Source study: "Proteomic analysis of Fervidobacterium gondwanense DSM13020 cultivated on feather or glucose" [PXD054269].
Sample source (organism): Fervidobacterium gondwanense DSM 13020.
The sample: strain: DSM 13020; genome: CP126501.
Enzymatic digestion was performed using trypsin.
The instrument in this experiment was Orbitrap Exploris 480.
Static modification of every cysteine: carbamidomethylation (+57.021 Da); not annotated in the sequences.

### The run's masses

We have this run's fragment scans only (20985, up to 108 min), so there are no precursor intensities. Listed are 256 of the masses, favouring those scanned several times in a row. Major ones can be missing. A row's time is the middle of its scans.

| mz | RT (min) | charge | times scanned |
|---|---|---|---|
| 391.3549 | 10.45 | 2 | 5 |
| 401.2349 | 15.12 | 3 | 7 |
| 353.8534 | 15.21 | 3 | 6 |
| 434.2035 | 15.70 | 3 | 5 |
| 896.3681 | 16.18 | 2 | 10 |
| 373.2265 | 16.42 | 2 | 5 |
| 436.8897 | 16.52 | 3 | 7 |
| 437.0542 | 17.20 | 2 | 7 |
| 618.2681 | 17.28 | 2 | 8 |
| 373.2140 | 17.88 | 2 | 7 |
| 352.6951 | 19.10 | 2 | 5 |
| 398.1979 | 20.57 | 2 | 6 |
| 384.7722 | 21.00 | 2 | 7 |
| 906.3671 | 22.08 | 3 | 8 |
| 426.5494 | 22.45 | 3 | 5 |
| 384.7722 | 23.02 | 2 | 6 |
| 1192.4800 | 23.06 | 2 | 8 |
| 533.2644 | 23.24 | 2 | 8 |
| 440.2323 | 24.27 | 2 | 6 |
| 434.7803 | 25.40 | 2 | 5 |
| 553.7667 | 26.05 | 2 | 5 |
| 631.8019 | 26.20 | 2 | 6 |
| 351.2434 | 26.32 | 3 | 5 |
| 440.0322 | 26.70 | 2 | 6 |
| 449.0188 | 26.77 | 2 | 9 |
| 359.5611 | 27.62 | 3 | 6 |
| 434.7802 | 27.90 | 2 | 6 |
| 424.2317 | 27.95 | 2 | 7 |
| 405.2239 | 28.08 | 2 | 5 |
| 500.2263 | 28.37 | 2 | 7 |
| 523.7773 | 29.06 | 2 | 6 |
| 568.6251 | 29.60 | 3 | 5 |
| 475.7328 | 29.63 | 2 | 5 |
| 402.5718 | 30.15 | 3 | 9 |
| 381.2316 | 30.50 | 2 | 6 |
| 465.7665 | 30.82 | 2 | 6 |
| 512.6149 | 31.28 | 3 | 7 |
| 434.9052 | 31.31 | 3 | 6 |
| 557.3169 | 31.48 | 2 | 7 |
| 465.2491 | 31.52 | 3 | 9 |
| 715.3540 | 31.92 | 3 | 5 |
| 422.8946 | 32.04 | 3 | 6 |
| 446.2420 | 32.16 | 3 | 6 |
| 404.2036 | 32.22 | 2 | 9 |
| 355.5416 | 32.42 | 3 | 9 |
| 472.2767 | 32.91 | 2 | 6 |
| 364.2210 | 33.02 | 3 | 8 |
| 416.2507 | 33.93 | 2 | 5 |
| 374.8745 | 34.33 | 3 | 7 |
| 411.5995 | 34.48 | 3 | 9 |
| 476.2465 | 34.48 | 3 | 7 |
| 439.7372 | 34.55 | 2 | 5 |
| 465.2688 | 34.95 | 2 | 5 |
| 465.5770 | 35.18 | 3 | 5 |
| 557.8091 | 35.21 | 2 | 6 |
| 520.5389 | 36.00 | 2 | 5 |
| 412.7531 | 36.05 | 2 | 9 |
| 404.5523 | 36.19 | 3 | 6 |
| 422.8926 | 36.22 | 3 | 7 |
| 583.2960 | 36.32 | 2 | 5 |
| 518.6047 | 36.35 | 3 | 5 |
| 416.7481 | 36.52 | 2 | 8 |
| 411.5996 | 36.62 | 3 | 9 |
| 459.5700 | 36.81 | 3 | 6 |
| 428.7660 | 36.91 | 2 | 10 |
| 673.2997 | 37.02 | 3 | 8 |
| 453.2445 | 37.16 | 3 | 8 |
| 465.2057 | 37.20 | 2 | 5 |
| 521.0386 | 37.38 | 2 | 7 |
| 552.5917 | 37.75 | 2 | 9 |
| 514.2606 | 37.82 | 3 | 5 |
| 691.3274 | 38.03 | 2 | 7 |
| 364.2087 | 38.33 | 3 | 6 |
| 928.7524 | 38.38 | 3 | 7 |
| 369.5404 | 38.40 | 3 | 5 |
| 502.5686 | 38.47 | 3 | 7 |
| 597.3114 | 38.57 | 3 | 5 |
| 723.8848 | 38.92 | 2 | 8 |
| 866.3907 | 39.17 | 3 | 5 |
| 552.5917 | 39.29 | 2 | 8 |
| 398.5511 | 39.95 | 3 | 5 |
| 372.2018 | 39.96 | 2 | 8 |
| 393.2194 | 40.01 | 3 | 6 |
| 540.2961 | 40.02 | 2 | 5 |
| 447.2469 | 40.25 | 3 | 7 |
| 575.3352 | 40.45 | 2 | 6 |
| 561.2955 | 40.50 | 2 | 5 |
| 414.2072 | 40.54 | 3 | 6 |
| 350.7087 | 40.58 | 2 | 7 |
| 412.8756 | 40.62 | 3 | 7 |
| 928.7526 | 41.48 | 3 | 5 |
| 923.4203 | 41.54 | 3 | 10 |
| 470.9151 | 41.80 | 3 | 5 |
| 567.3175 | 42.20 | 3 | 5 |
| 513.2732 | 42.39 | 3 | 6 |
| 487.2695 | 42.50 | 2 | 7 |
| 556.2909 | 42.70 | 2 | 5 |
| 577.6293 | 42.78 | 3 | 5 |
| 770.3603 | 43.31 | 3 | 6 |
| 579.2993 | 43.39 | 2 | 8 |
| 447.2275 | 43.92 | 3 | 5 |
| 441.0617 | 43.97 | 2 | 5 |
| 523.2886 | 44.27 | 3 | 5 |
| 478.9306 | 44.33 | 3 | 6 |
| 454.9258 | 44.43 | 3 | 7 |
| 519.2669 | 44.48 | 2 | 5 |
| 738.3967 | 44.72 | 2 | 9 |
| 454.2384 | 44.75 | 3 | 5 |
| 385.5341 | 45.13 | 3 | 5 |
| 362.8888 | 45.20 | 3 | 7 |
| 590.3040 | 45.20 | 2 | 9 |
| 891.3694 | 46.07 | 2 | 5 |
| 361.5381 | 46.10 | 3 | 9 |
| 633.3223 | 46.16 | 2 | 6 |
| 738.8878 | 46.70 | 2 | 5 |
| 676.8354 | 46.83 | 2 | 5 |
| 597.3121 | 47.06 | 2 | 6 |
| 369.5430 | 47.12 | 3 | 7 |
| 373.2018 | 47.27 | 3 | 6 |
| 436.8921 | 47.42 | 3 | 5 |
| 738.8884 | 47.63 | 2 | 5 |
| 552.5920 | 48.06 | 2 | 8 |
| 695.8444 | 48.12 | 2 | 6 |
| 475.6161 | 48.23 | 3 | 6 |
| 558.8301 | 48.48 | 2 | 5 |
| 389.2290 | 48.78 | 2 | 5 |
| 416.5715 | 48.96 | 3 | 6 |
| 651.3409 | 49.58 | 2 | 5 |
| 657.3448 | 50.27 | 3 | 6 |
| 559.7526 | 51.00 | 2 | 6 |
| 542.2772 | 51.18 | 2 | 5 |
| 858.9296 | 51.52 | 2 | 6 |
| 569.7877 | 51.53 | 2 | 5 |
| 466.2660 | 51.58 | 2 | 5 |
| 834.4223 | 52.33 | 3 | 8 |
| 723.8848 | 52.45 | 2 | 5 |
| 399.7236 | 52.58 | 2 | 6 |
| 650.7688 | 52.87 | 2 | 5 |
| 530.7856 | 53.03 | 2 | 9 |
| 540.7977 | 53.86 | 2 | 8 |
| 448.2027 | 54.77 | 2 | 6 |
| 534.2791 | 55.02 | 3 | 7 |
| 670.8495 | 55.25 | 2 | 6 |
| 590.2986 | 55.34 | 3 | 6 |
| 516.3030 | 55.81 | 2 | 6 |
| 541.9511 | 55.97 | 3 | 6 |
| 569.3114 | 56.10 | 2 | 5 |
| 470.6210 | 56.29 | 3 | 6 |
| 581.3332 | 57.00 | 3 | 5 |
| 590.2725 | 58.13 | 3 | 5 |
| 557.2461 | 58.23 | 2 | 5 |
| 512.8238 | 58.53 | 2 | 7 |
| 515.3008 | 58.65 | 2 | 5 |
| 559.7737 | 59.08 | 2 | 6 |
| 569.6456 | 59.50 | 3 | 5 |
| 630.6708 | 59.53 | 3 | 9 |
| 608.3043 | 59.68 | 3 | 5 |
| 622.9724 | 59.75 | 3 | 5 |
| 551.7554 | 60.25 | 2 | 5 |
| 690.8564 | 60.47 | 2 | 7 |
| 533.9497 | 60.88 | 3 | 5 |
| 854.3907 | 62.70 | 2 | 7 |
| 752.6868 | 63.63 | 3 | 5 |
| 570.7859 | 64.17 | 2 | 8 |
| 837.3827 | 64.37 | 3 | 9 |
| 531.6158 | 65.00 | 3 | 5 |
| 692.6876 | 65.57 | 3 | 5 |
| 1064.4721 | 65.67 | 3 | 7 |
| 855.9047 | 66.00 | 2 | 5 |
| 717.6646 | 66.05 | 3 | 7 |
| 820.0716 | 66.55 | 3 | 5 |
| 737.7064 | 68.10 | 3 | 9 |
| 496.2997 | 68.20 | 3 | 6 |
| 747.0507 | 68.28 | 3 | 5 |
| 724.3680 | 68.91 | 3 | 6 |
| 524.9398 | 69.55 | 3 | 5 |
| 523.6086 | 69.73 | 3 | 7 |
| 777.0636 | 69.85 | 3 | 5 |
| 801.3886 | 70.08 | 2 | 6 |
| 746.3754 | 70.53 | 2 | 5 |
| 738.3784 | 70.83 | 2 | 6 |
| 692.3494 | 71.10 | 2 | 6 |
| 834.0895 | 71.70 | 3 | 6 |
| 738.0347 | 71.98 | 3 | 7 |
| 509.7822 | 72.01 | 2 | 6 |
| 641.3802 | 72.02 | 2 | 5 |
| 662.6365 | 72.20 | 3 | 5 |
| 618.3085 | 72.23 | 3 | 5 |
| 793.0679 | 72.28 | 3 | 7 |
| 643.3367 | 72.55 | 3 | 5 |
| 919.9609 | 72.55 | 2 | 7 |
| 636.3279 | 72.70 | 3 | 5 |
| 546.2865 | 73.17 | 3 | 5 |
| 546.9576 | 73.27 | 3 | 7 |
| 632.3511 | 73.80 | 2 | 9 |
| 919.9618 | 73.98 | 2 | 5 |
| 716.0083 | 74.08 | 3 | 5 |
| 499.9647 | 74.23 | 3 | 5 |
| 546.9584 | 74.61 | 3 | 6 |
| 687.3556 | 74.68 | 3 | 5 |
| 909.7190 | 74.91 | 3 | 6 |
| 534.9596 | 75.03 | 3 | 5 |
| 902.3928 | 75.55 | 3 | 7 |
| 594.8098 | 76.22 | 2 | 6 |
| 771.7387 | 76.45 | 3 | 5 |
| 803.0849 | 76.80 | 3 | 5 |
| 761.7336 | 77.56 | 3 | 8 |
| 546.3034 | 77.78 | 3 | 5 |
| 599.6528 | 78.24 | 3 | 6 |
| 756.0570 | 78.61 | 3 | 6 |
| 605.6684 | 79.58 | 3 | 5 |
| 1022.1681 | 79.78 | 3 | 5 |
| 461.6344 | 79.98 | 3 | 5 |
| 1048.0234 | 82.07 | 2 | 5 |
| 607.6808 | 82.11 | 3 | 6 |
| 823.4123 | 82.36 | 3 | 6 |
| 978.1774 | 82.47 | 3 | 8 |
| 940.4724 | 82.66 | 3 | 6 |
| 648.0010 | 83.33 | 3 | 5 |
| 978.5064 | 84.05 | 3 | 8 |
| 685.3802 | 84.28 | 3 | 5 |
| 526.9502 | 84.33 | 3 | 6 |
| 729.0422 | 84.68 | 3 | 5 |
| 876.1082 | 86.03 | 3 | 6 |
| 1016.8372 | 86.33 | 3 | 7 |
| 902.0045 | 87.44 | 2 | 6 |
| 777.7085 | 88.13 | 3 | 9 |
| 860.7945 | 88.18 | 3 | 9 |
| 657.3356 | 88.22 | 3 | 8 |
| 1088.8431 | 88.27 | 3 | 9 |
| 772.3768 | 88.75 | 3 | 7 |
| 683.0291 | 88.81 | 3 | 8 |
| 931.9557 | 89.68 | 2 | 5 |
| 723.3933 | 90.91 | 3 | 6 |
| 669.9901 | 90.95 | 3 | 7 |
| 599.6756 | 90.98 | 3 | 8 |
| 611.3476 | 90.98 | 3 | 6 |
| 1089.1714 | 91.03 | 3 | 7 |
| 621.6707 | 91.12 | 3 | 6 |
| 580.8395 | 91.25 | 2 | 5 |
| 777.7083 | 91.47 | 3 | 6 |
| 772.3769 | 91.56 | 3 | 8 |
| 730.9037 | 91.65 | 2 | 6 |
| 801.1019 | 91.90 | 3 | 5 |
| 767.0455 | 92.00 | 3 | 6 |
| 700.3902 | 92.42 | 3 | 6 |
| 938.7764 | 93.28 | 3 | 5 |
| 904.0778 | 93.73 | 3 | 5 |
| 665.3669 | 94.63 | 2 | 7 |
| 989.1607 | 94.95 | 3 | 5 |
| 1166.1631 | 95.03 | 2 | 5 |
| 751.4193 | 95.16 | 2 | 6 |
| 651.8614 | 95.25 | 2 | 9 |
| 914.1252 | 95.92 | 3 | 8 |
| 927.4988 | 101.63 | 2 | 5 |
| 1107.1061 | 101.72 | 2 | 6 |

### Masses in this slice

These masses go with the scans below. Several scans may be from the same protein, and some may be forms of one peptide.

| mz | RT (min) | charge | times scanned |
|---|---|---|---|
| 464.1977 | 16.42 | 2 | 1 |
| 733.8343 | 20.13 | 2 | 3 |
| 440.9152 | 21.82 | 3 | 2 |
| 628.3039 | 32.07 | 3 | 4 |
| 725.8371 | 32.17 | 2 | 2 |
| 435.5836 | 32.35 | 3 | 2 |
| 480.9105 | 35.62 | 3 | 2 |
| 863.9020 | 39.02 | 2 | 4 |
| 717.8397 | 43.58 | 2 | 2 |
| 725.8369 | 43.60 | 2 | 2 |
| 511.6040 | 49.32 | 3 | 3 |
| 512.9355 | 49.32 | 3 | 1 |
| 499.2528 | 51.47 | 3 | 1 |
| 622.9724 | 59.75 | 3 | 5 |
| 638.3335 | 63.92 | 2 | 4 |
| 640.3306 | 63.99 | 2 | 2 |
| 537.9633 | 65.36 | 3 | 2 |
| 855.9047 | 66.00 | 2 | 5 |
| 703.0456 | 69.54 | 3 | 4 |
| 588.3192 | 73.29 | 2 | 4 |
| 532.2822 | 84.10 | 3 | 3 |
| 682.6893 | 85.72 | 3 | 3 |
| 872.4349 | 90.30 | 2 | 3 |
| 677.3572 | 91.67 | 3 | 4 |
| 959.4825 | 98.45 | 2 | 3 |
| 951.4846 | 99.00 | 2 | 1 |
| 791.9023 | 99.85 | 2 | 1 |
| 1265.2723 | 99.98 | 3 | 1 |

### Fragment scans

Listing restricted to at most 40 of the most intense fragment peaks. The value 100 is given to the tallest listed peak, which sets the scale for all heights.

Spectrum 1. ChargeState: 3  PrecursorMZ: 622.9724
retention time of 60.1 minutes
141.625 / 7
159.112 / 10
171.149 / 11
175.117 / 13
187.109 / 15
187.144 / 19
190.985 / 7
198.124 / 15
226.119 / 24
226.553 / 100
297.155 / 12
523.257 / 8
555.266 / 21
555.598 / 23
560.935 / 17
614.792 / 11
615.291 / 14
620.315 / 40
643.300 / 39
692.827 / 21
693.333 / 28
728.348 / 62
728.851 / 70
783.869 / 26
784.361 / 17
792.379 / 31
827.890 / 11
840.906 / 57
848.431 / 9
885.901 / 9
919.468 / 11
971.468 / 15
Peaks accounted for: y1 175.117, y10²⁺ 643.300, y11²⁺ 692.827, y12²⁺ 728.348, y13²⁺ 792.379, y14²⁺ 840.906, y14³⁺ 560.935, b2 187.109, y13-NH3²⁺ 783.869, a2 159.112, internal-PQA 297.155, y11²⁺+i 693.333, y12²⁺+i 728.851
ID: VSPQAVTTYMEEEARR
Est. probability: 0.90
Protein: Carbohydrate ABC transporter substrate-binding protein, CUT1 family (SAMN02745226_00049, A0A1M7RR52)

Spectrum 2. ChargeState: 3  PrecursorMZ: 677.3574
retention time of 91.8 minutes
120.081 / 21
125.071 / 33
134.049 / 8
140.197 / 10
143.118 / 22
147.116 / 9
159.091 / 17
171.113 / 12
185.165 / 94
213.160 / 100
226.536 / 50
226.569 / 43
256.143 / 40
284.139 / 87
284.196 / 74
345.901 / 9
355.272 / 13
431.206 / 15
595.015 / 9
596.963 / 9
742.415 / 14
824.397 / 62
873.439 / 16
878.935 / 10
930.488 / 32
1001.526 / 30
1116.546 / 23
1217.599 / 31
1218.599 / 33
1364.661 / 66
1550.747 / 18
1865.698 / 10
Peaks accounted for: y1 147.116, y7 930.488, y8 1001.526, y9 1116.546, y10 1217.599, y11 1364.661, y12 1550.747, y13²⁺ 824.397, b2 213.160, b3 284.196, a2 185.165, internal-VA-CO 143.118, internal-VA 171.113, internal-PW-CO 256.143, internal-PW 284.139, internal-PWF 431.206, imm(F) 120.081, imm(W) 159.091, y10+i 1218.599
ID: IVAVPWFTDAGMLYYRK
Est. probability: 0.99
Protein: Carbohydrate ABC transporter substrate-binding protein, CUT1 family (SAMN02745226_00049, A0A1M7RR52)

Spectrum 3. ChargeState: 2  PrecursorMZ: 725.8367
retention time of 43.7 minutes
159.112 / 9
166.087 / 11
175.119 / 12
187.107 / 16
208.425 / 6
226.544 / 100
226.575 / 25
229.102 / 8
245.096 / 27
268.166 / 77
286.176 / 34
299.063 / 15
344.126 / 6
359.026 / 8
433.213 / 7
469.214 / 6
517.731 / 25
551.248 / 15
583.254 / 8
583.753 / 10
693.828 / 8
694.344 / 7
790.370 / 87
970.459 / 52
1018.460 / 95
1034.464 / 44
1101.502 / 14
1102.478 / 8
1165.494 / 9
Peaks accounted for: y1 175.119, y7 790.370, y9 1034.464, y9²⁺ 517.731, y10 1165.494, y10²⁺ 583.254, b2 187.107, b3 286.176, y9-CH4SO 970.459, y10-CH4SO 1101.502, b3-H2O 268.166, a2 159.112, internal-MP 229.102, internal-PM[+15.9949] 245.096, y10²⁺+i 583.753
ID: VSVMPM[+15.9949]PNSSTER
Est. probability: 0.75
Alternatives: VSVM[+15.9949]PMPNSSTER, 0.20
Same sequence; the site is what is uncertain.
Protein: Carbohydrate ABC transporter substrate-binding protein, CUT1 family (SAMN02745226_00049, A0A1M7RR52)

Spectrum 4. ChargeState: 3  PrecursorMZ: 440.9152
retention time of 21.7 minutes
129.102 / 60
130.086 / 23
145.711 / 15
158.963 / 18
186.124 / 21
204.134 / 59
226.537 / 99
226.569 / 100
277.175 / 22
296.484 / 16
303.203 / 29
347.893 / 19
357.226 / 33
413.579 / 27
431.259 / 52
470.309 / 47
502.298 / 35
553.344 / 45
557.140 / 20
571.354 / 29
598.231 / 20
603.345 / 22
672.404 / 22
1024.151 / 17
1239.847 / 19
Peaks accounted for: y2 204.134, y3 303.203, y5 431.259, y6 502.298, y7 603.345, b3 357.226, b4 470.309, b5 571.354, y1-H2O 129.102, y1-NH3 130.086, y2-H2O 186.124, b5-H2O 553.344, b5-H2O²⁺ 277.175
ID: RVTITM[+15.9949]TAGAVGK
Est. probability: 0.99
Protein: Carbohydrate ABC transporter substrate-binding protein, CUT1 family (SAMN02745226_00049, A0A1M7RR52)

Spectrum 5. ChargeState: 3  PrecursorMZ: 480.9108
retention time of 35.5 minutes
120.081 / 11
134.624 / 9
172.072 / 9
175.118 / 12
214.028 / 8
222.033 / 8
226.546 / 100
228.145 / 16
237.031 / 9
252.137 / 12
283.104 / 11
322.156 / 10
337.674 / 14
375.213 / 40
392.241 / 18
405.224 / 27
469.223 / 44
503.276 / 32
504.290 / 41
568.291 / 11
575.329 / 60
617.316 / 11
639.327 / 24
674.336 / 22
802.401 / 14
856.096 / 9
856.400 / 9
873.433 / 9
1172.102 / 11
Peaks accounted for: y1 175.118, y2 322.156, y3 469.223, y4 568.291, y5 639.327, b2 228.145, b3 375.213, b4 503.276, b4²⁺ 252.137, b5 617.316, b6 674.336, b6²⁺ 337.674, b7 802.401, b8 873.433, y3-CH4SO 405.224, y4-CH4SO 504.290, y5-CH4SO 575.329, b8-NH3 856.400, internal-NG 172.072, imm(F) 120.081
ID: RAFQNGQAVFM[+15.9949]R
Est. probability: 0.99
Protein: Carbohydrate ABC transporter substrate-binding protein, CUT1 family (SAMN02745226_00049, A0A1M7RR52)

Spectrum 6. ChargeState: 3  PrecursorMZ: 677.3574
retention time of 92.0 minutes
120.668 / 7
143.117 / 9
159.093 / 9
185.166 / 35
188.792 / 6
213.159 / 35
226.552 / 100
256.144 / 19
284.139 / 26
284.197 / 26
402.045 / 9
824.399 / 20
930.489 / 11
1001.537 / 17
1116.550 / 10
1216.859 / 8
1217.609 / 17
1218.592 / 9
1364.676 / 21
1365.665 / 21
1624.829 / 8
Same precursor as scan 2 and at about the same time. The peaks in common include scan 2's b2, b3, y7, y8, y9, y10, y11 and y13²⁺.
Peaks accounted for: y7 930.489, y8 1001.537, y9 1116.550, y10 1217.609, y11 1364.676, y13²⁺ 824.399, b2 213.159, b3 284.197, a2 185.166, internal-PW-CO 256.144, internal-PW 284.139, imm(W) 159.093
ID: IVAVPWFTDAGMLYYRK
Est. probability: 0.99
Protein: Carbohydrate ABC transporter substrate-binding protein, CUT1 family (SAMN02745226_00049, A0A1M7RR52)

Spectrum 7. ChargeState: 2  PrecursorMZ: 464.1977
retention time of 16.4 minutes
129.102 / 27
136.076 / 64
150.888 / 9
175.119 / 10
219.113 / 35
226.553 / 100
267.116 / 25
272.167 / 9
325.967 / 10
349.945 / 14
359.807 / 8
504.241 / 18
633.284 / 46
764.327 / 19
Peaks accounted for: y1 175.119, y4 504.241, y5 633.284, y6 764.327, a2 267.116, imm(Y) 136.076
ID: YMEEEAR
Est. probability: 0.99
Protein: Carbohydrate ABC transporter substrate-binding protein, CUT1 family (SAMN02745226_00049, A0A1M7RR52)

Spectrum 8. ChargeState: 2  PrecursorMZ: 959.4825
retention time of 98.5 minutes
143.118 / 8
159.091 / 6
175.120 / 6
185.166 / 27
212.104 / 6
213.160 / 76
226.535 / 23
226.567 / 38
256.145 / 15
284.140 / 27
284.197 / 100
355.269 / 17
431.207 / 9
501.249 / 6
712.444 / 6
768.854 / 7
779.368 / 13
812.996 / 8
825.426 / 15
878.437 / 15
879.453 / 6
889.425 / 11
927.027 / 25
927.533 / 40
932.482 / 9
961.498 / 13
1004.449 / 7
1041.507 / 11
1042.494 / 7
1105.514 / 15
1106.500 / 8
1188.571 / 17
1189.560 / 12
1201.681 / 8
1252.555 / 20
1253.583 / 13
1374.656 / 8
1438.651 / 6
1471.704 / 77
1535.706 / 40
Compared with scan 2, this peptide measures about 112.10 Da lighter. Shared peaks include scan 2's b2 and b3. Shifted by that mass: that scan's y8 to 889.425 (y7 here), y9 to 1004.449 (y8 here), y12 to 1438.651 (y11 here).
Peaks accounted for: y1 175.120, y3 501.249, y7 889.425, y8 1004.449, y11 1438.651, y12 1535.706, b2 213.160, b3 284.197, y7-CH4SO 825.426, y9-CH4SO 1041.507, y10-CH4SO 1188.571, y11-CH4SO 1374.656, y12-CH4SO 1471.704, a2 185.166, internal-PW-CO 256.145, internal-PW 284.140, internal-PWF 431.207, imm(W) 159.091
ID: IVAVPWFTDAGM[+15.9949]LYYR
Est. probability: 0.99
Protein: Carbohydrate ABC transporter substrate-binding protein, CUT1 family (SAMN02745226_00049, A0A1M7RR52)

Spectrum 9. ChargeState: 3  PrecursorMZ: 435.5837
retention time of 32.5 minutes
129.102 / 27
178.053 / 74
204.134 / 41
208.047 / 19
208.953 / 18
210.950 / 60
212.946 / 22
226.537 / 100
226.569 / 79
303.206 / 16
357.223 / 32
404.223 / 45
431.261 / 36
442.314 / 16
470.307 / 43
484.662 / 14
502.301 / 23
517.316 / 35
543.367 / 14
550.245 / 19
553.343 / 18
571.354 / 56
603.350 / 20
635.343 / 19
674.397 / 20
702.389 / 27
Against scan 4, this peptide measures about 15.99 Da lighter. Shared peaks include scan 4's b3, b4, b5, y2, y3, y5, y6 and y7.
Peaks accounted for: y2 204.134, y3 303.206, y5 431.261, y6 502.301, y7 603.350, b3 357.223, b4 470.307, b5 571.354, b6 702.389, y1-H2O 129.102, b5-H2O 553.343, a4 442.314, a6 674.397
ID: RVTITMTAGAVGK
Est. probability: 0.99
Protein: Carbohydrate ABC transporter substrate-binding protein, CUT1 family (SAMN02745226_00049, A0A1M7RR52)

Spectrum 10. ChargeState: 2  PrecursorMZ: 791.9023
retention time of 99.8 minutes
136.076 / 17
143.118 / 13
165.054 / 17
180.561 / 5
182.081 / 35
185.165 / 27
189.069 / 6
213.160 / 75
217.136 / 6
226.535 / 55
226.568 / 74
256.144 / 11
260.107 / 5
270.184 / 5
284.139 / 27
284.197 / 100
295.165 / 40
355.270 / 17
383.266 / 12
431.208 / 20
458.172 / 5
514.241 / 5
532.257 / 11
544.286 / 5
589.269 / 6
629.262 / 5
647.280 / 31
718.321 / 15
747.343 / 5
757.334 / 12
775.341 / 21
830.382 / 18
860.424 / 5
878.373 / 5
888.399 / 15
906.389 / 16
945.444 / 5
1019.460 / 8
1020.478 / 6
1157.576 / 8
Peaks accounted for: y1 182.081, y2 295.165, b2 213.160, b3 284.197, b4 383.266, a2 185.165, a4 355.270, internal-GM 189.069, internal-PW-CO 256.144, internal-AGM 260.107, internal-PW 284.139, internal-PWF 431.208, internal-PWFT 532.257, internal-PWFTD 647.280, internal-PWFTDA 718.321, imm(Y) 136.076
ID: IVAVPWFTDAGMLY
Est. probability: 0.90
Protein: Carbohydrate ABC transporter substrate-binding protein, CUT1 family (SAMN02745226_00049, A0A1M7RR52)

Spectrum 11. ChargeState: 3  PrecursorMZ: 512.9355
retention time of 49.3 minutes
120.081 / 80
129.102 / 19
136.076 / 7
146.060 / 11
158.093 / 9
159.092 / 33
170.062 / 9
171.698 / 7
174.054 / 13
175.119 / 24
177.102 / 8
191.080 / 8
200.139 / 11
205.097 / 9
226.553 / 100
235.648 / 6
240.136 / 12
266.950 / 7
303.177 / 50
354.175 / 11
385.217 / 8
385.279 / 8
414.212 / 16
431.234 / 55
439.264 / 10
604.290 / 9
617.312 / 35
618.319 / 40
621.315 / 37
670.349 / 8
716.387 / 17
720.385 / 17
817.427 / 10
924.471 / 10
Peaks accounted for: y1 175.119, y3 303.177, y4 431.234, y5 621.315, y6 720.385, y8 924.471, b6 670.349, b7 817.427, y1-NH3 158.093, y4-NH3 414.212, y5-NH3 604.290, b2-H2O 240.136, b3-H2O 354.175, internal-GF-CO 177.102, internal-GF 205.097, imm(F) 120.081, imm(W) 159.092
ID: EKNIQGFVW[+3.9949]QGAR
Est. probability: 0.90
Protein: Carbohydrate ABC transporter substrate-binding protein, CUT1 family (SAMN02745226_00049, A0A1M7RR52)

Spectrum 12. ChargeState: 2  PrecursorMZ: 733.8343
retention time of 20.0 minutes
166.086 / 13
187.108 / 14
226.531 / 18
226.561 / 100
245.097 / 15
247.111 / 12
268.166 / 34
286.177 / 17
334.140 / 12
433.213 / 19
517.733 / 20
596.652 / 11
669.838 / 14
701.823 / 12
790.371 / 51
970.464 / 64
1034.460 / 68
Peaks accounted for: y7 790.371, y9 1034.460, y9²⁺ 517.733, b2 187.108, b3 286.177, b4 433.213, y9-CH4SO 970.464, b3-H2O 268.166, internal-M[+15.9949]P 245.097, internal-VM[+15.9949] 247.111
ID: VSVM[+15.9949]PM[+15.9949]PNSSTER
Est. probability: 0.90
Protein: Carbohydrate ABC transporter substrate-binding protein, CUT1 family (SAMN02745226_00049, A0A1M7RR52)

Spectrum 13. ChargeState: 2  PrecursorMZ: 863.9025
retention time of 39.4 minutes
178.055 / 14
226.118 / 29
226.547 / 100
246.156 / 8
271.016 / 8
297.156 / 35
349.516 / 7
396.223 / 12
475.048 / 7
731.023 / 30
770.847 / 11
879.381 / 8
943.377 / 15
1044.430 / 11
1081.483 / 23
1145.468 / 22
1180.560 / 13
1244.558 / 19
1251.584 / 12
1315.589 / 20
Peaks accounted for: y2 246.156, y7 943.377, y8 1044.430, y9 1145.468, y10 1244.558, y11 1315.589, y13²⁺ 770.847, y7-CH4SO 879.381, y9-CH4SO 1081.483, y11-CH4SO 1251.584, internal-PQA 297.156, internal-PQAV 396.223
ID: VSPQAVTTYM[+15.9949]EEEAR
Est. probability: 0.99
Protein: Carbohydrate ABC transporter substrate-binding protein, CUT1 family (SAMN02745226_00049, A0A1M7RR52)

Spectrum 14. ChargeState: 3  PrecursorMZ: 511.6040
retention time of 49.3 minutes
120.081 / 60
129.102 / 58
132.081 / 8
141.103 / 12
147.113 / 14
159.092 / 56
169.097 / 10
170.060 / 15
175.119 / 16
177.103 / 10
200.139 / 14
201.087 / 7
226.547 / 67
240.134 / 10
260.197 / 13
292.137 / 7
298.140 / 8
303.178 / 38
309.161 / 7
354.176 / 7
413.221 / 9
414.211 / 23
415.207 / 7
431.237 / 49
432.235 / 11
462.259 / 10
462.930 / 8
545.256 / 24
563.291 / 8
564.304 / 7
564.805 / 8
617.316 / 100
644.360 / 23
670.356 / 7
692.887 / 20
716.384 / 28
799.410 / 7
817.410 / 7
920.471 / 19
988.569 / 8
Compared with scan 11, this peptide measures about 3.99 Da lighter. Shared peaks include scan 11's b6, b7, y1, y3 and y4. Shifted by that mass: that scan's y5 to 617.316, y6 to 716.384, y8 to 920.471.
Peaks accounted for: y1 175.119, y3 303.178, y4 431.237, y5 617.316, y5²⁺ 309.161, y6 716.384, y7²⁺ 432.235, y8 920.471, b6 670.356, b7 817.410, y4-NH3 414.211, b2-H2O 240.134, b3-H2O 354.176, b7-H2O 799.410, imm(F) 120.081, imm(W) 159.092
ID: EKNIQGFVWQGAR
Est. probability: 0.99
Protein: Carbohydrate ABC transporter substrate-binding protein, CUT1 family (SAMN02745226_00049, A0A1M7RR52)

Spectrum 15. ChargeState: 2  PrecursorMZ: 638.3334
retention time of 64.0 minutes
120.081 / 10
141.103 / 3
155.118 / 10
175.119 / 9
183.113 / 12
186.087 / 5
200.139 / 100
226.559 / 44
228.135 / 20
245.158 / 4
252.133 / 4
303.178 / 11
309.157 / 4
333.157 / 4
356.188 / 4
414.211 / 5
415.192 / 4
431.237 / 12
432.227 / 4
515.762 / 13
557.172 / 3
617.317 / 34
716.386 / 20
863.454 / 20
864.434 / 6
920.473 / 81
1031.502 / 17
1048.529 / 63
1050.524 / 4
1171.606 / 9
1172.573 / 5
Compared with scan 14, this peptide measures about 257.14 Da lighter. Recurring here: scan 14's y1, y3, y4, y5, y6, y7²⁺ and y8.
Peaks accounted for: y1 175.119, y3 303.178, y4 431.237, y5 617.317, y6 716.386, y7 863.454, y7²⁺ 432.227, y8 920.473, y9 1048.529, b2 228.135, b3 356.188, y4-NH3 414.211, y9-NH3 1031.502, a2 200.139, internal-QG 186.087, internal-QGF 333.157, imm(F) 120.081
ID: NIQGFVWQGAR
Est. probability: 0.99
Protein: Carbohydrate ABC transporter substrate-binding protein, CUT1 family (SAMN02745226_00049, A0A1M7RR52)

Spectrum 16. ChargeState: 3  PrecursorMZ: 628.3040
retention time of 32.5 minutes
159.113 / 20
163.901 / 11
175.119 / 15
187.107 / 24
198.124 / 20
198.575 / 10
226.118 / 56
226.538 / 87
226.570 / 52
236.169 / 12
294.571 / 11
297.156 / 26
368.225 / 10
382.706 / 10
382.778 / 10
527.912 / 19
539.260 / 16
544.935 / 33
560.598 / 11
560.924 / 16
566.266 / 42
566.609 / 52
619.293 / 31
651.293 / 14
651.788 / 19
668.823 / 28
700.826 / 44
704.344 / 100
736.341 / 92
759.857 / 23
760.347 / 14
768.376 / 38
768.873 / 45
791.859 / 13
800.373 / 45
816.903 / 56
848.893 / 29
Compared with scan 1, this peptide measures about 15.99 Da heavier. The peaks in common include scan 1's b2 and y1. Shifted by that mass, divided by the ion's charge: that scan's y10²⁺ to 651.293, y11²⁺ to 700.826, y12²⁺ to 736.341, y13²⁺ to 800.373, y14²⁺ to 848.893.
Peaks accounted for: y1 175.119, y10²⁺ 651.293, y11²⁺ 700.826, y12²⁺ 736.341, y13²⁺ 800.373, y14²⁺ 848.893, y14³⁺ 566.266, b2 187.107, y10-CH4SO²⁺ 619.293, y11-CH4SO²⁺ 668.823, y12-CH4SO²⁺ 704.344, y13-CH4SO²⁺ 768.376, y13-NH3²⁺ 791.859, y14-CH4SO²⁺ 816.903, a2 159.113, internal-PQA 297.156, y10²⁺+i 651.788, y13-CH4SO²⁺+i 768.873
ID: VSPQAVTTYM[+15.9949]EEEARR
Est. probability: 0.90
Protein: Carbohydrate ABC transporter substrate-binding protein, CUT1 family (SAMN02745226_00049, A0A1M7RR52)

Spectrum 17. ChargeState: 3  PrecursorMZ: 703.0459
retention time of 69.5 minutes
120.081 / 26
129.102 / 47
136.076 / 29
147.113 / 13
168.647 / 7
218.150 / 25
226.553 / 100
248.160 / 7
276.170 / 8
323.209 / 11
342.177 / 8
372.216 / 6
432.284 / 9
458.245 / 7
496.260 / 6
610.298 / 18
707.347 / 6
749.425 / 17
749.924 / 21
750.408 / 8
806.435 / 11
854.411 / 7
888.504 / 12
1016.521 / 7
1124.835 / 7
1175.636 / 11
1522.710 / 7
Peaks accounted for: y1 147.113, y2 218.150, y4 432.284, y8 888.504, y10 1175.636, y13²⁺ 749.425, y14²⁺ 806.435, b4 496.260, b5 610.298, b6 707.347, y1-H2O 129.102, b8-NH3²⁺ 458.245, b9-NH3 1016.521, internal-FK 276.170, internal-PPK 323.209, imm(F) 120.081, imm(Y) 136.076, y13²⁺+i 749.924
ID: YGFKNPPKTWDELVTIAK
Est. probability: 0.90
Protein: Carbohydrate ABC transporter substrate-binding protein, CUT1 family (SAMN02745226_00049, A0A1M7RR52)

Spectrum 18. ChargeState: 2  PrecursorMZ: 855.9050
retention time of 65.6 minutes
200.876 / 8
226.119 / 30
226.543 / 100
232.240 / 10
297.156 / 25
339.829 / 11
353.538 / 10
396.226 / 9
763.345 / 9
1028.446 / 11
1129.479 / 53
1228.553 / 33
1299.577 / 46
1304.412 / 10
Relative to scan 13, this peptide measures about 16.00 Da lighter. Shifted by that mass: that scan's y8 to 1028.446, y9 to 1129.479, y10 to 1228.553, y11 to 1299.577.
Peaks accounted for: y8 1028.446, y9 1129.479, y10 1228.553, y11 1299.577, internal-PQA 297.156, internal-PQAV 396.226
ID: VSPQAVTTYMEEEAR
Est. probability: 0.90
Protein: Carbohydrate ABC transporter substrate-binding protein, CUT1 family (SAMN02745226_00049, A0A1M7RR52)

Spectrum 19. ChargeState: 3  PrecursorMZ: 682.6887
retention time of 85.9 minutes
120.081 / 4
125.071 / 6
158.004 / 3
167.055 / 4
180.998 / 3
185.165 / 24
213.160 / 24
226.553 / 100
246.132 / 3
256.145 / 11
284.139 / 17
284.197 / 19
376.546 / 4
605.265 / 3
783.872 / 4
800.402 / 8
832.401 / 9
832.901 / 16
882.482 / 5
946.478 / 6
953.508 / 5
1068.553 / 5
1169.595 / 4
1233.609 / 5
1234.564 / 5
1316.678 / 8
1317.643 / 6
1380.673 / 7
Relative to scan 2, the neutral mass is about 15.99 Da heavier. The peaks in common include scan 2's b2 and b3. Shifted by that mass, divided by the ion's charge: scan 2's y7 to 946.478, y10 to 1233.609, y11 to 1380.673, y13²⁺ to 832.401.
Peaks accounted for: y7 946.478, y10 1233.609, y11 1380.673, y12²⁺ 783.872, y13²⁺ 832.401, b2 213.160, b3 284.197, y7-CH4SO 882.482, y9-CH4SO 1068.553, y10-CH4SO 1169.595, y13-CH4SO²⁺ 800.402, a2 185.165, imm(F) 120.081, y13²⁺+i 832.901
ID: IVAVPWFTDAGM[+15.9949]LYYRK
Est. probability: 0.90
Protein: Carbohydrate ABC transporter substrate-binding protein, CUT1 family (SAMN02745226_00049, A0A1M7RR52)

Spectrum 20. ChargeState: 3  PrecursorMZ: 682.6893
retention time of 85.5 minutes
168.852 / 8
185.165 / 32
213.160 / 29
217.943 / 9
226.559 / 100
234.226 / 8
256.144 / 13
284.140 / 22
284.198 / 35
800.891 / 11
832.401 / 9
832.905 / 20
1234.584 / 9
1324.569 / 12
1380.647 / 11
Same precursor as scan 19 and at about the same time. Shared peaks include that scan's b2, b3, y11 and y13²⁺.
Peaks accounted for: y11 1380.647, y13²⁺ 832.401, b2 213.160, b3 284.198, a2 185.165
ID: IVAVPWFTDAGM[+15.9949]LYYRK
Est. probability: 0.90
Protein: Carbohydrate ABC transporter substrate-binding protein, CUT1 family (SAMN02745226_00049, A0A1M7RR52)

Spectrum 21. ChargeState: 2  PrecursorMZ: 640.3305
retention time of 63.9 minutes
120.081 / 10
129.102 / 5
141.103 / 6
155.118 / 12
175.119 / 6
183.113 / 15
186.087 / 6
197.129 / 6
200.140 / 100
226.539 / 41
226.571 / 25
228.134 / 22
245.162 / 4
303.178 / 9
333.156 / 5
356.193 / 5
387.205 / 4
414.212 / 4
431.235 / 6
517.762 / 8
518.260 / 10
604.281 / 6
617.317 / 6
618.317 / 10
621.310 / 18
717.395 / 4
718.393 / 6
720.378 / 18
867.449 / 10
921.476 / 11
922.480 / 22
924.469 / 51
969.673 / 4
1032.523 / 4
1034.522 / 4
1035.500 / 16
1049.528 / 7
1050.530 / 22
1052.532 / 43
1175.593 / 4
Against scan 15, the neutral mass is about 3.99 Da heavier. Shared peaks include scan 15's b2, b3, y1, y3 and y4. Moved by the same mass: scan 15's y5 to 621.310, y6 to 720.378, y7 to 867.449, y8 to 924.469, y9 to 1052.532.
Peaks accounted for: y1 175.119, y3 303.178, y4 431.235, y5 621.310, y6 720.378, y7 867.449, y8 924.469, y9 1052.532, b2 228.134, b3 356.193, y4-NH3 414.212, y5-NH3 604.281, y9-NH3 1035.500, a2 200.140, internal-QG 186.087, internal-QGF 333.156, imm(F) 120.081
ID: NIQGFVW[+3.9949]QGAR
Est. probability: 0.90
Protein: Carbohydrate ABC transporter substrate-binding protein, CUT1 family (SAMN02745226_00049, A0A1M7RR52)

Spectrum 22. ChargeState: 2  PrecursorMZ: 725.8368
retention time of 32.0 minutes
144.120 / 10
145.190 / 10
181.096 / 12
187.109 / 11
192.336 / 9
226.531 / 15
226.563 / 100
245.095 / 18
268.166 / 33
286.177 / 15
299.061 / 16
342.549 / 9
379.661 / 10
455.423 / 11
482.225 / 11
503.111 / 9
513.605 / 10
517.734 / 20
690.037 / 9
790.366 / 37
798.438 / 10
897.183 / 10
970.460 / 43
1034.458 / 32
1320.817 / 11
Compared with scan 12, the neutral mass is about 15.99 Da lighter. The peaks in common include scan 12's b2, b3, y7, y9 and y9²⁺.
Peaks accounted for: y7 790.366, y9 1034.458, y9²⁺ 517.734, b2 187.109, b3 286.177, y9-CH4SO 970.460, b3-H2O 268.166
ID: VSVMPM[+15.9949]PNSSTER
Est. probability: 0.90
Protein: Carbohydrate ABC transporter substrate-binding protein, CUT1 family (SAMN02745226_00049, A0A1M7RR52)

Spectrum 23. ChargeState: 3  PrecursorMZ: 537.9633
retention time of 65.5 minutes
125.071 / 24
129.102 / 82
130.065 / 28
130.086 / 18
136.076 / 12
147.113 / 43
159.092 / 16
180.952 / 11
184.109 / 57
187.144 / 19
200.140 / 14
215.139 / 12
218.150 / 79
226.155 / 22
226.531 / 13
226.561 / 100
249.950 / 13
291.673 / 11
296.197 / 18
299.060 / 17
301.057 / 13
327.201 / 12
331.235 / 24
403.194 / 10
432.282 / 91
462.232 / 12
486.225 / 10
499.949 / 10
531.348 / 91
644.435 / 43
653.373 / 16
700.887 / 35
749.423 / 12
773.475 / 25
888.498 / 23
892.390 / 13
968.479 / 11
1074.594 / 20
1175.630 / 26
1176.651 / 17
Compared with scan 17, this peptide measures about 495.25 Da lighter. Shared peaks include that scan's y1, y2, y4, y8, y10 and y13²⁺.
Peaks accounted for: y1 147.113, y2 218.150, y3 331.235, y4 432.282, y5 531.348, y6 644.435, y7 773.475, y8 888.498, y9 1074.594, y10 1175.630, y12²⁺ 700.887, y13²⁺ 749.423, y13³⁺ 499.949, y1-H2O 129.102, y1-NH3 130.086, y2-H2O 200.140, a2 184.109, internal-TI-CO 187.144, internal-TI 215.139, internal-PK 226.155, internal-PKT 327.201, imm(W) 159.092
ID: NPPKTWDELVTIAK
Est. probability: 0.99
Protein: Carbohydrate ABC transporter substrate-binding protein, CUT1 family (SAMN02745226_00049, A0A1M7RR52)

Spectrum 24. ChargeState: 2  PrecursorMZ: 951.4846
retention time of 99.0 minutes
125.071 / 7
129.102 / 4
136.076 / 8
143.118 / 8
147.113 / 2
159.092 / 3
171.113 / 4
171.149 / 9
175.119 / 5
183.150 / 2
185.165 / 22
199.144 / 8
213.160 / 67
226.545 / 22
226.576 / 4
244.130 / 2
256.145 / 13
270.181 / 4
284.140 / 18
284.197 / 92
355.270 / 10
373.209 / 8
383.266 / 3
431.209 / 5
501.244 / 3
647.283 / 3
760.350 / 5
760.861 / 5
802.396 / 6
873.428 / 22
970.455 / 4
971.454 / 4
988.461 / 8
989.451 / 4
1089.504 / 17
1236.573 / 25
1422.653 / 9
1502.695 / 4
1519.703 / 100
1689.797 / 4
Compared with scan 8, this peptide measures about 16.00 Da lighter. The peaks in common include that scan's b2, b3, y1 and y3. Moved by the same mass: that scan's y7 to 873.428, y8 to 988.461, y11 to 1422.653, y12 to 1519.703.
Peaks accounted for: y1 175.119, y3 501.244, y6 802.396, y7 873.428, y8 988.461, y9 1089.504, y10 1236.573, y11 1422.653, y12 1519.703, y12²⁺ 760.350, y14 1689.797, b2 213.160, b3 284.197, b4 383.266, y8-H2O 970.455, a2 185.165, a4 355.270, internal-VA-CO 143.118, internal-VA 171.113, internal-PW-CO 256.145, internal-VAV 270.181, internal-PW 284.140, internal-PWF 431.209, internal-PWFTD 647.283, imm(Y) 136.076, imm(W) 159.092, y8-H2O+i 971.454
ID: IVAVPWFTDAGMLYYR
Est. probability: 0.99
Protein: Carbohydrate ABC transporter substrate-binding protein, CUT1 family (SAMN02745226_00049, A0A1M7RR52)

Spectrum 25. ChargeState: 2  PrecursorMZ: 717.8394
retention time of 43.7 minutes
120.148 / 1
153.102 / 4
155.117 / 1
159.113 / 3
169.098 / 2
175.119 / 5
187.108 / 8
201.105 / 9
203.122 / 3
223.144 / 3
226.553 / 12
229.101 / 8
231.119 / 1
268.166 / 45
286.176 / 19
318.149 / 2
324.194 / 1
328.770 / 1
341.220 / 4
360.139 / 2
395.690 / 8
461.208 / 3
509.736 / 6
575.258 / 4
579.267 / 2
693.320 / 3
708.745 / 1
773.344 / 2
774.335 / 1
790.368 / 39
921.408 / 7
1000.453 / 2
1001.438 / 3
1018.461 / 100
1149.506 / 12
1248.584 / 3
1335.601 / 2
Relative to scan 22, the neutral mass is about 15.99 Da lighter. Shared peaks include scan 22's b2, b3 and y7. Shifted by that mass, divided by the ion's charge: that scan's y9 to 1018.461, y9²⁺ to 509.736.
Peaks accounted for: y1 175.119, y5 579.267, y6 693.320, y7 790.368, y7²⁺ 395.690, y8 921.408, y8²⁺ 461.208, y9 1018.461, y9²⁺ 509.736, y10 1149.506, y10²⁺ 575.258, y11 1248.584, y12 1335.601, b2 187.108, b3 286.176, y7-NH3 773.344, y9-H2O 1000.453, y9-NH3 1001.438, b2-H2O 169.098, b3-H2O 268.166, a2 159.113, internal-MP-CO 201.105, internal-VM-CO 203.122, internal-MP 229.101, internal-VM 231.119, internal-SVM 318.149, internal-MPM 360.139
ID: VSVMPMPNSSTER
Est. probability: 0.99
Protein: Carbohydrate ABC transporter substrate-binding protein, CUT1 family (SAMN02745226_00049, A0A1M7RR52)

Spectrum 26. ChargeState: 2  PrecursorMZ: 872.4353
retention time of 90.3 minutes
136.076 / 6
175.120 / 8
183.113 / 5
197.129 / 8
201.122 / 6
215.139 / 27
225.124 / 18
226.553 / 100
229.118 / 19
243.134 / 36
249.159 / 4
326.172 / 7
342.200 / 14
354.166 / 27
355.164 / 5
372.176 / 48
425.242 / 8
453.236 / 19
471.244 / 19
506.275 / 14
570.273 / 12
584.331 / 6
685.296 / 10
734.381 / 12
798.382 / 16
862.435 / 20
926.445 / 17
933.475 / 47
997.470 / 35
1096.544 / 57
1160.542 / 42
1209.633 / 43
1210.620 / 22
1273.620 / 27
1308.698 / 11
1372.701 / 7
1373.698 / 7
Peaks accounted for: y1 175.120, y4 570.273, y5 685.296, y6 798.382, y7 926.445, y8 997.470, y9 1160.542, y10 1273.620, y11 1372.701, b2 243.134, b3 372.176, b4 471.244, b5 584.331, y4-CH4SO 506.275, y6-CH4SO 734.381, y8-CH4SO 933.475, y9-CH4SO 1096.544, y10-CH4SO 1209.633, y11-CH4SO 1308.698, b2-H2O 225.124, b3-H2O 354.166, b4-H2O 453.236, a2 215.139, internal-EV-CO 201.122, internal-EV 229.118, internal-LEV 342.200, imm(Y) 136.076, y11+i 1373.698
ID: ELEVLYAQLDTFM[+15.9949]R
Est. probability: 0.99
Protein: Carbohydrate ABC transporter substrate-binding protein, CUT1 family (SAMN02745226_00049, A0A1M7RR52)

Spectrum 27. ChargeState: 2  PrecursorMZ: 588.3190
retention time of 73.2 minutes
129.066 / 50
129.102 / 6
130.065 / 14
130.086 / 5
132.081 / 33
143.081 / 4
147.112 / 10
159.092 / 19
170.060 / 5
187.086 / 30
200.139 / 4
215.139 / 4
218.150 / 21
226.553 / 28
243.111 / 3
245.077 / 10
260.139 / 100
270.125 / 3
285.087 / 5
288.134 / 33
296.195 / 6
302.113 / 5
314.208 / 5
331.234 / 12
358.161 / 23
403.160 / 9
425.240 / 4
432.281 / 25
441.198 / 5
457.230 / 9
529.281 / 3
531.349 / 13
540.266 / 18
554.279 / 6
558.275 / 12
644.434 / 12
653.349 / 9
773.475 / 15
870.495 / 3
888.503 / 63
Relative to scan 23, this peptide measures about 436.24 Da lighter. Shared peaks include scan 23's y1, y2, y3, y4, y5, y6, y7 and y8.
Peaks accounted for: y1 147.112, y2 218.150, y3 331.234, y4 432.281, y5 531.349, y6 644.434, y7 773.475, y8 888.503, b2 288.134, b3 403.160, y1-H2O 129.102, y1-NH3 130.086, y2-H2O 200.139, y3-NH3 314.208, y8-H2O 870.495, y9-NH3²⁺ 529.281, b2-H2O 270.125, a2 260.139, internal-TI 215.139, internal-DE 245.077, internal-WD 302.113, internal-DEL 358.161, internal-DELV 457.230, imm(W) 159.092
ID: TWDELVTIAK
Est. probability: 0.99
Protein: Carbohydrate ABC transporter substrate-binding protein, CUT1 family (SAMN02745226_00049, A0A1M7RR52)

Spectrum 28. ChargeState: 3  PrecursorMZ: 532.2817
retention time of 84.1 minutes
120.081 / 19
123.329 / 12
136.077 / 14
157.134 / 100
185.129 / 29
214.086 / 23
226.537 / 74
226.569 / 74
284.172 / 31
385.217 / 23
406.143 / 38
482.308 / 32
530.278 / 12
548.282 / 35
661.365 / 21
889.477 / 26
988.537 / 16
Peaks accounted for: y2 284.172, y3 385.217, y4 548.282, y5 661.365, y7 889.477, y8 988.537, b2 185.129, y4-H2O 530.278, a2 157.134, imm(F) 120.081, imm(Y) 136.077
ID: ALQFM[+15.9949]VDLIYTHK
Est. probability: 0.99
Protein: Carbohydrate ABC transporter substrate-binding protein, CUT1 family (SAMN02745226_00049, A0A1M7RR52)

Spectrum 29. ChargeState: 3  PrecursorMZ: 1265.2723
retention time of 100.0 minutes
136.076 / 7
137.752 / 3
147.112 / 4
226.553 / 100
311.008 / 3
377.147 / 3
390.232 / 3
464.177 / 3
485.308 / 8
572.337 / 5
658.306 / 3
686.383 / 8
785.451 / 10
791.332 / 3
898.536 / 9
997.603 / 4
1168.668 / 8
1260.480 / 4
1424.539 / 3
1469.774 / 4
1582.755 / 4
Peaks accounted for: y1 147.112, y5 485.308, y6 572.337, y7 686.383, y8 785.451, y9 898.536, y10 997.603, y12 1168.668, b10 1260.480, internal-FGGD 377.147, imm(Y) 136.076
ID: YEGLVCDFM[+15.9949]EYLISFGGDVLDDAGNVIVNSPAAVK
Est. probability: 0.90
Protein: Carbohydrate ABC transporter substrate-binding protein, CUT1 family (SAMN02745226_00049, A0A1M7RR52)

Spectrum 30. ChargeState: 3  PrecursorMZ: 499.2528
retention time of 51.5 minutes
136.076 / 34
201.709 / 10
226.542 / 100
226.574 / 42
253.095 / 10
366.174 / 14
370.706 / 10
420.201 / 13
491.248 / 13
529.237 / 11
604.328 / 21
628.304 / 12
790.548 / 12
Peaks accounted for: y4 420.201, y5 491.248, y6 604.328, b2 253.095, b3 366.174, b4 529.237, b5 628.304, imm(Y) 136.076
ID: HDLYVTYLASGEK
Est. probability: 0.99
Protein: Carbohydrate ABC transporter substrate-binding protein, CUT1 family (SAMN02745226_00049, A0A1M7RR52)

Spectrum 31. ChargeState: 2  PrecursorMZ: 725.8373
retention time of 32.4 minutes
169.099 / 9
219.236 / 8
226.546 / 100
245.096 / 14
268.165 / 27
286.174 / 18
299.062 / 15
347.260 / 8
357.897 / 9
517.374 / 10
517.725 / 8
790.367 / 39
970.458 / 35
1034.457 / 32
The same precursor as scan 22 and at about the same time. The peaks in common include scan 22's b3, y7, y9 and y9²⁺.
Peaks accounted for: y7 790.367, y9 1034.457, y9²⁺ 517.725, b3 286.174, y9-CH4SO 970.458, b2-H2O 169.099, b3-H2O 268.165, internal-PM[+15.9949] 245.096
ID: VSVMPM[+15.9949]PNSSTER
Est. probability: 0.90
Protein: Carbohydrate ABC transporter substrate-binding protein, CUT1 family (SAMN02745226_00049, A0A1M7RR52)

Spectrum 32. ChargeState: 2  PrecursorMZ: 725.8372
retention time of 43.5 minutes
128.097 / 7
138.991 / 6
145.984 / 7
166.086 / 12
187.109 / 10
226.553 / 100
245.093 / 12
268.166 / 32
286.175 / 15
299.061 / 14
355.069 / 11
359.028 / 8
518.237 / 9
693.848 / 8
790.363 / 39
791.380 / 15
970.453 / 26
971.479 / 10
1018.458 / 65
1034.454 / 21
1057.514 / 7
Same precursor as scan 22, but 12 min later. A modification may sit on another residue here, which would move the fragments between the two sites. Shared peaks include scan 22's b2, b3 and y7.
Peaks accounted for: y7 790.363, y9 1018.458, b2 187.109, b3 286.175, b3-H2O 268.166
ID: VSVM[+15.9949]PMPNSSTER
Est. probability: 0.65
Alternatives: VSVMPM[+15.9949]PNSSTER, 0.25
Same sequence; the site is what is uncertain.
Protein: Carbohydrate ABC transporter substrate-binding protein, CUT1 family (SAMN02745226_00049, A0A1M7RR52)

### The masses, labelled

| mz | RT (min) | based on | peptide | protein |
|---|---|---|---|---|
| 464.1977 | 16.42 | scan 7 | YMEEEAR | Carbohydrate ABC transporter substrate-binding protein, CUT1 family (A0A1M7RR52) |
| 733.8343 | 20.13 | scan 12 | VSVM[+15.9949]PM[+15.9949]PNSSTER | Carbohydrate ABC transporter substrate-binding protein, CUT1 family (A0A1M7RR52) |
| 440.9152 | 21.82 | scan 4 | RVTITM[+15.9949]TAGAVGK | Carbohydrate ABC transporter substrate-binding protein, CUT1 family (A0A1M7RR52) |
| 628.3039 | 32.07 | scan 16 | VSPQAVTTYM[+15.9949]EEEARR | Carbohydrate ABC transporter substrate-binding protein, CUT1 family (A0A1M7RR52) |
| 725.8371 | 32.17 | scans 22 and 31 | VSVMPM[+15.9949]PNSSTER | Carbohydrate ABC transporter substrate-binding protein, CUT1 family (A0A1M7RR52) |
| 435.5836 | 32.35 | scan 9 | RVTITMTAGAVGK | Carbohydrate ABC transporter substrate-binding protein, CUT1 family (A0A1M7RR52) |
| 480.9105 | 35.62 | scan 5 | RAFQNGQAVFM[+15.9949]R | Carbohydrate ABC transporter substrate-binding protein, CUT1 family (A0A1M7RR52) |
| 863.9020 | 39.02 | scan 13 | VSPQAVTTYM[+15.9949]EEEAR | Carbohydrate ABC transporter substrate-binding protein, CUT1 family (A0A1M7RR52) |
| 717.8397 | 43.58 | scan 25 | VSVMPMPNSSTER | Carbohydrate ABC transporter substrate-binding protein, CUT1 family (A0A1M7RR52) |
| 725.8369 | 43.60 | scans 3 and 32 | VSVMPM[+15.9949]PNSSTER (site uncertain) | Carbohydrate ABC transporter substrate-binding protein, CUT1 family (A0A1M7RR52) |
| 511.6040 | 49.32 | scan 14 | EKNIQGFVWQGAR | Carbohydrate ABC transporter substrate-binding protein, CUT1 family (A0A1M7RR52) |
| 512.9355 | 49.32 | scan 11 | EKNIQGFVW[+3.9949]QGAR | Carbohydrate ABC transporter substrate-binding protein, CUT1 family (A0A1M7RR52) |
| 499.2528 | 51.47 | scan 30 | HDLYVTYLASGEK | Carbohydrate ABC transporter substrate-binding protein, CUT1 family (A0A1M7RR52) |
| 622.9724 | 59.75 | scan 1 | VSPQAVTTYMEEEARR | Carbohydrate ABC transporter substrate-binding protein, CUT1 family (A0A1M7RR52) |
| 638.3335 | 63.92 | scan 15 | NIQGFVWQGAR | Carbohydrate ABC transporter substrate-binding protein, CUT1 family (A0A1M7RR52) |
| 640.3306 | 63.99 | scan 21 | NIQGFVW[+3.9949]QGAR | Carbohydrate ABC transporter substrate-binding protein, CUT1 family (A0A1M7RR52) |
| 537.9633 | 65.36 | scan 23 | NPPKTWDELVTIAK | Carbohydrate ABC transporter substrate-binding protein, CUT1 family (A0A1M7RR52) |
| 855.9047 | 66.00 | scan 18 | VSPQAVTTYMEEEAR | Carbohydrate ABC transporter substrate-binding protein, CUT1 family (A0A1M7RR52) |
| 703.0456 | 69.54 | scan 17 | YGFKNPPKTWDELVTIAK | Carbohydrate ABC transporter substrate-binding protein, CUT1 family (A0A1M7RR52) |
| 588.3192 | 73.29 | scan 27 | TWDELVTIAK | Carbohydrate ABC transporter substrate-binding protein, CUT1 family (A0A1M7RR52) |
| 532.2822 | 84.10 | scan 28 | ALQFM[+15.9949]VDLIYTHK | Carbohydrate ABC transporter substrate-binding protein, CUT1 family (A0A1M7RR52) |
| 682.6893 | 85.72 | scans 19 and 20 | IVAVPWFTDAGM[+15.9949]LYYRK | Carbohydrate ABC transporter substrate-binding protein, CUT1 family (A0A1M7RR52) |
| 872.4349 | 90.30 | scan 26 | ELEVLYAQLDTFM[+15.9949]R | Carbohydrate ABC transporter substrate-binding protein, CUT1 family (A0A1M7RR52) |
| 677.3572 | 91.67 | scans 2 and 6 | IVAVPWFTDAGMLYYRK | Carbohydrate ABC transporter substrate-binding protein, CUT1 family (A0A1M7RR52) |
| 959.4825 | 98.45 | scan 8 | IVAVPWFTDAGM[+15.9949]LYYR | Carbohydrate ABC transporter substrate-binding protein, CUT1 family (A0A1M7RR52) |
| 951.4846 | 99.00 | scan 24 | IVAVPWFTDAGMLYYR | Carbohydrate ABC transporter substrate-binding protein, CUT1 family (A0A1M7RR52) |
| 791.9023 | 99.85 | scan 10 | IVAVPWFTDAGMLY | Carbohydrate ABC transporter substrate-binding protein, CUT1 family (A0A1M7RR52) |
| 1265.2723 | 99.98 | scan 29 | YEGLVCDFM[+15.9949]EYLISFGGDVLDDAGNVIVNSPAAVK | Carbohydrate ABC transporter substrate-binding protein, CUT1 family (A0A1M7RR52) |

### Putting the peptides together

- Scans 1, 2, 3, 4, 5, 6, 7, 8, 9, 10, 11, 12, 13, 14, 15, 16, 17, 18, 19, 20, 21, 22, 23, 24, 25, 26, 27, 28, 29, 30, 31 and 32: 18 peptides of Carbohydrate ABC transporter substrate-binding protein, CUT1 family (SAMN02745226_00049, A0A1M7RR52). These scans cover residues 20-46, 53-78, 126-142, 148-165 and 171-258 of its 414 residues.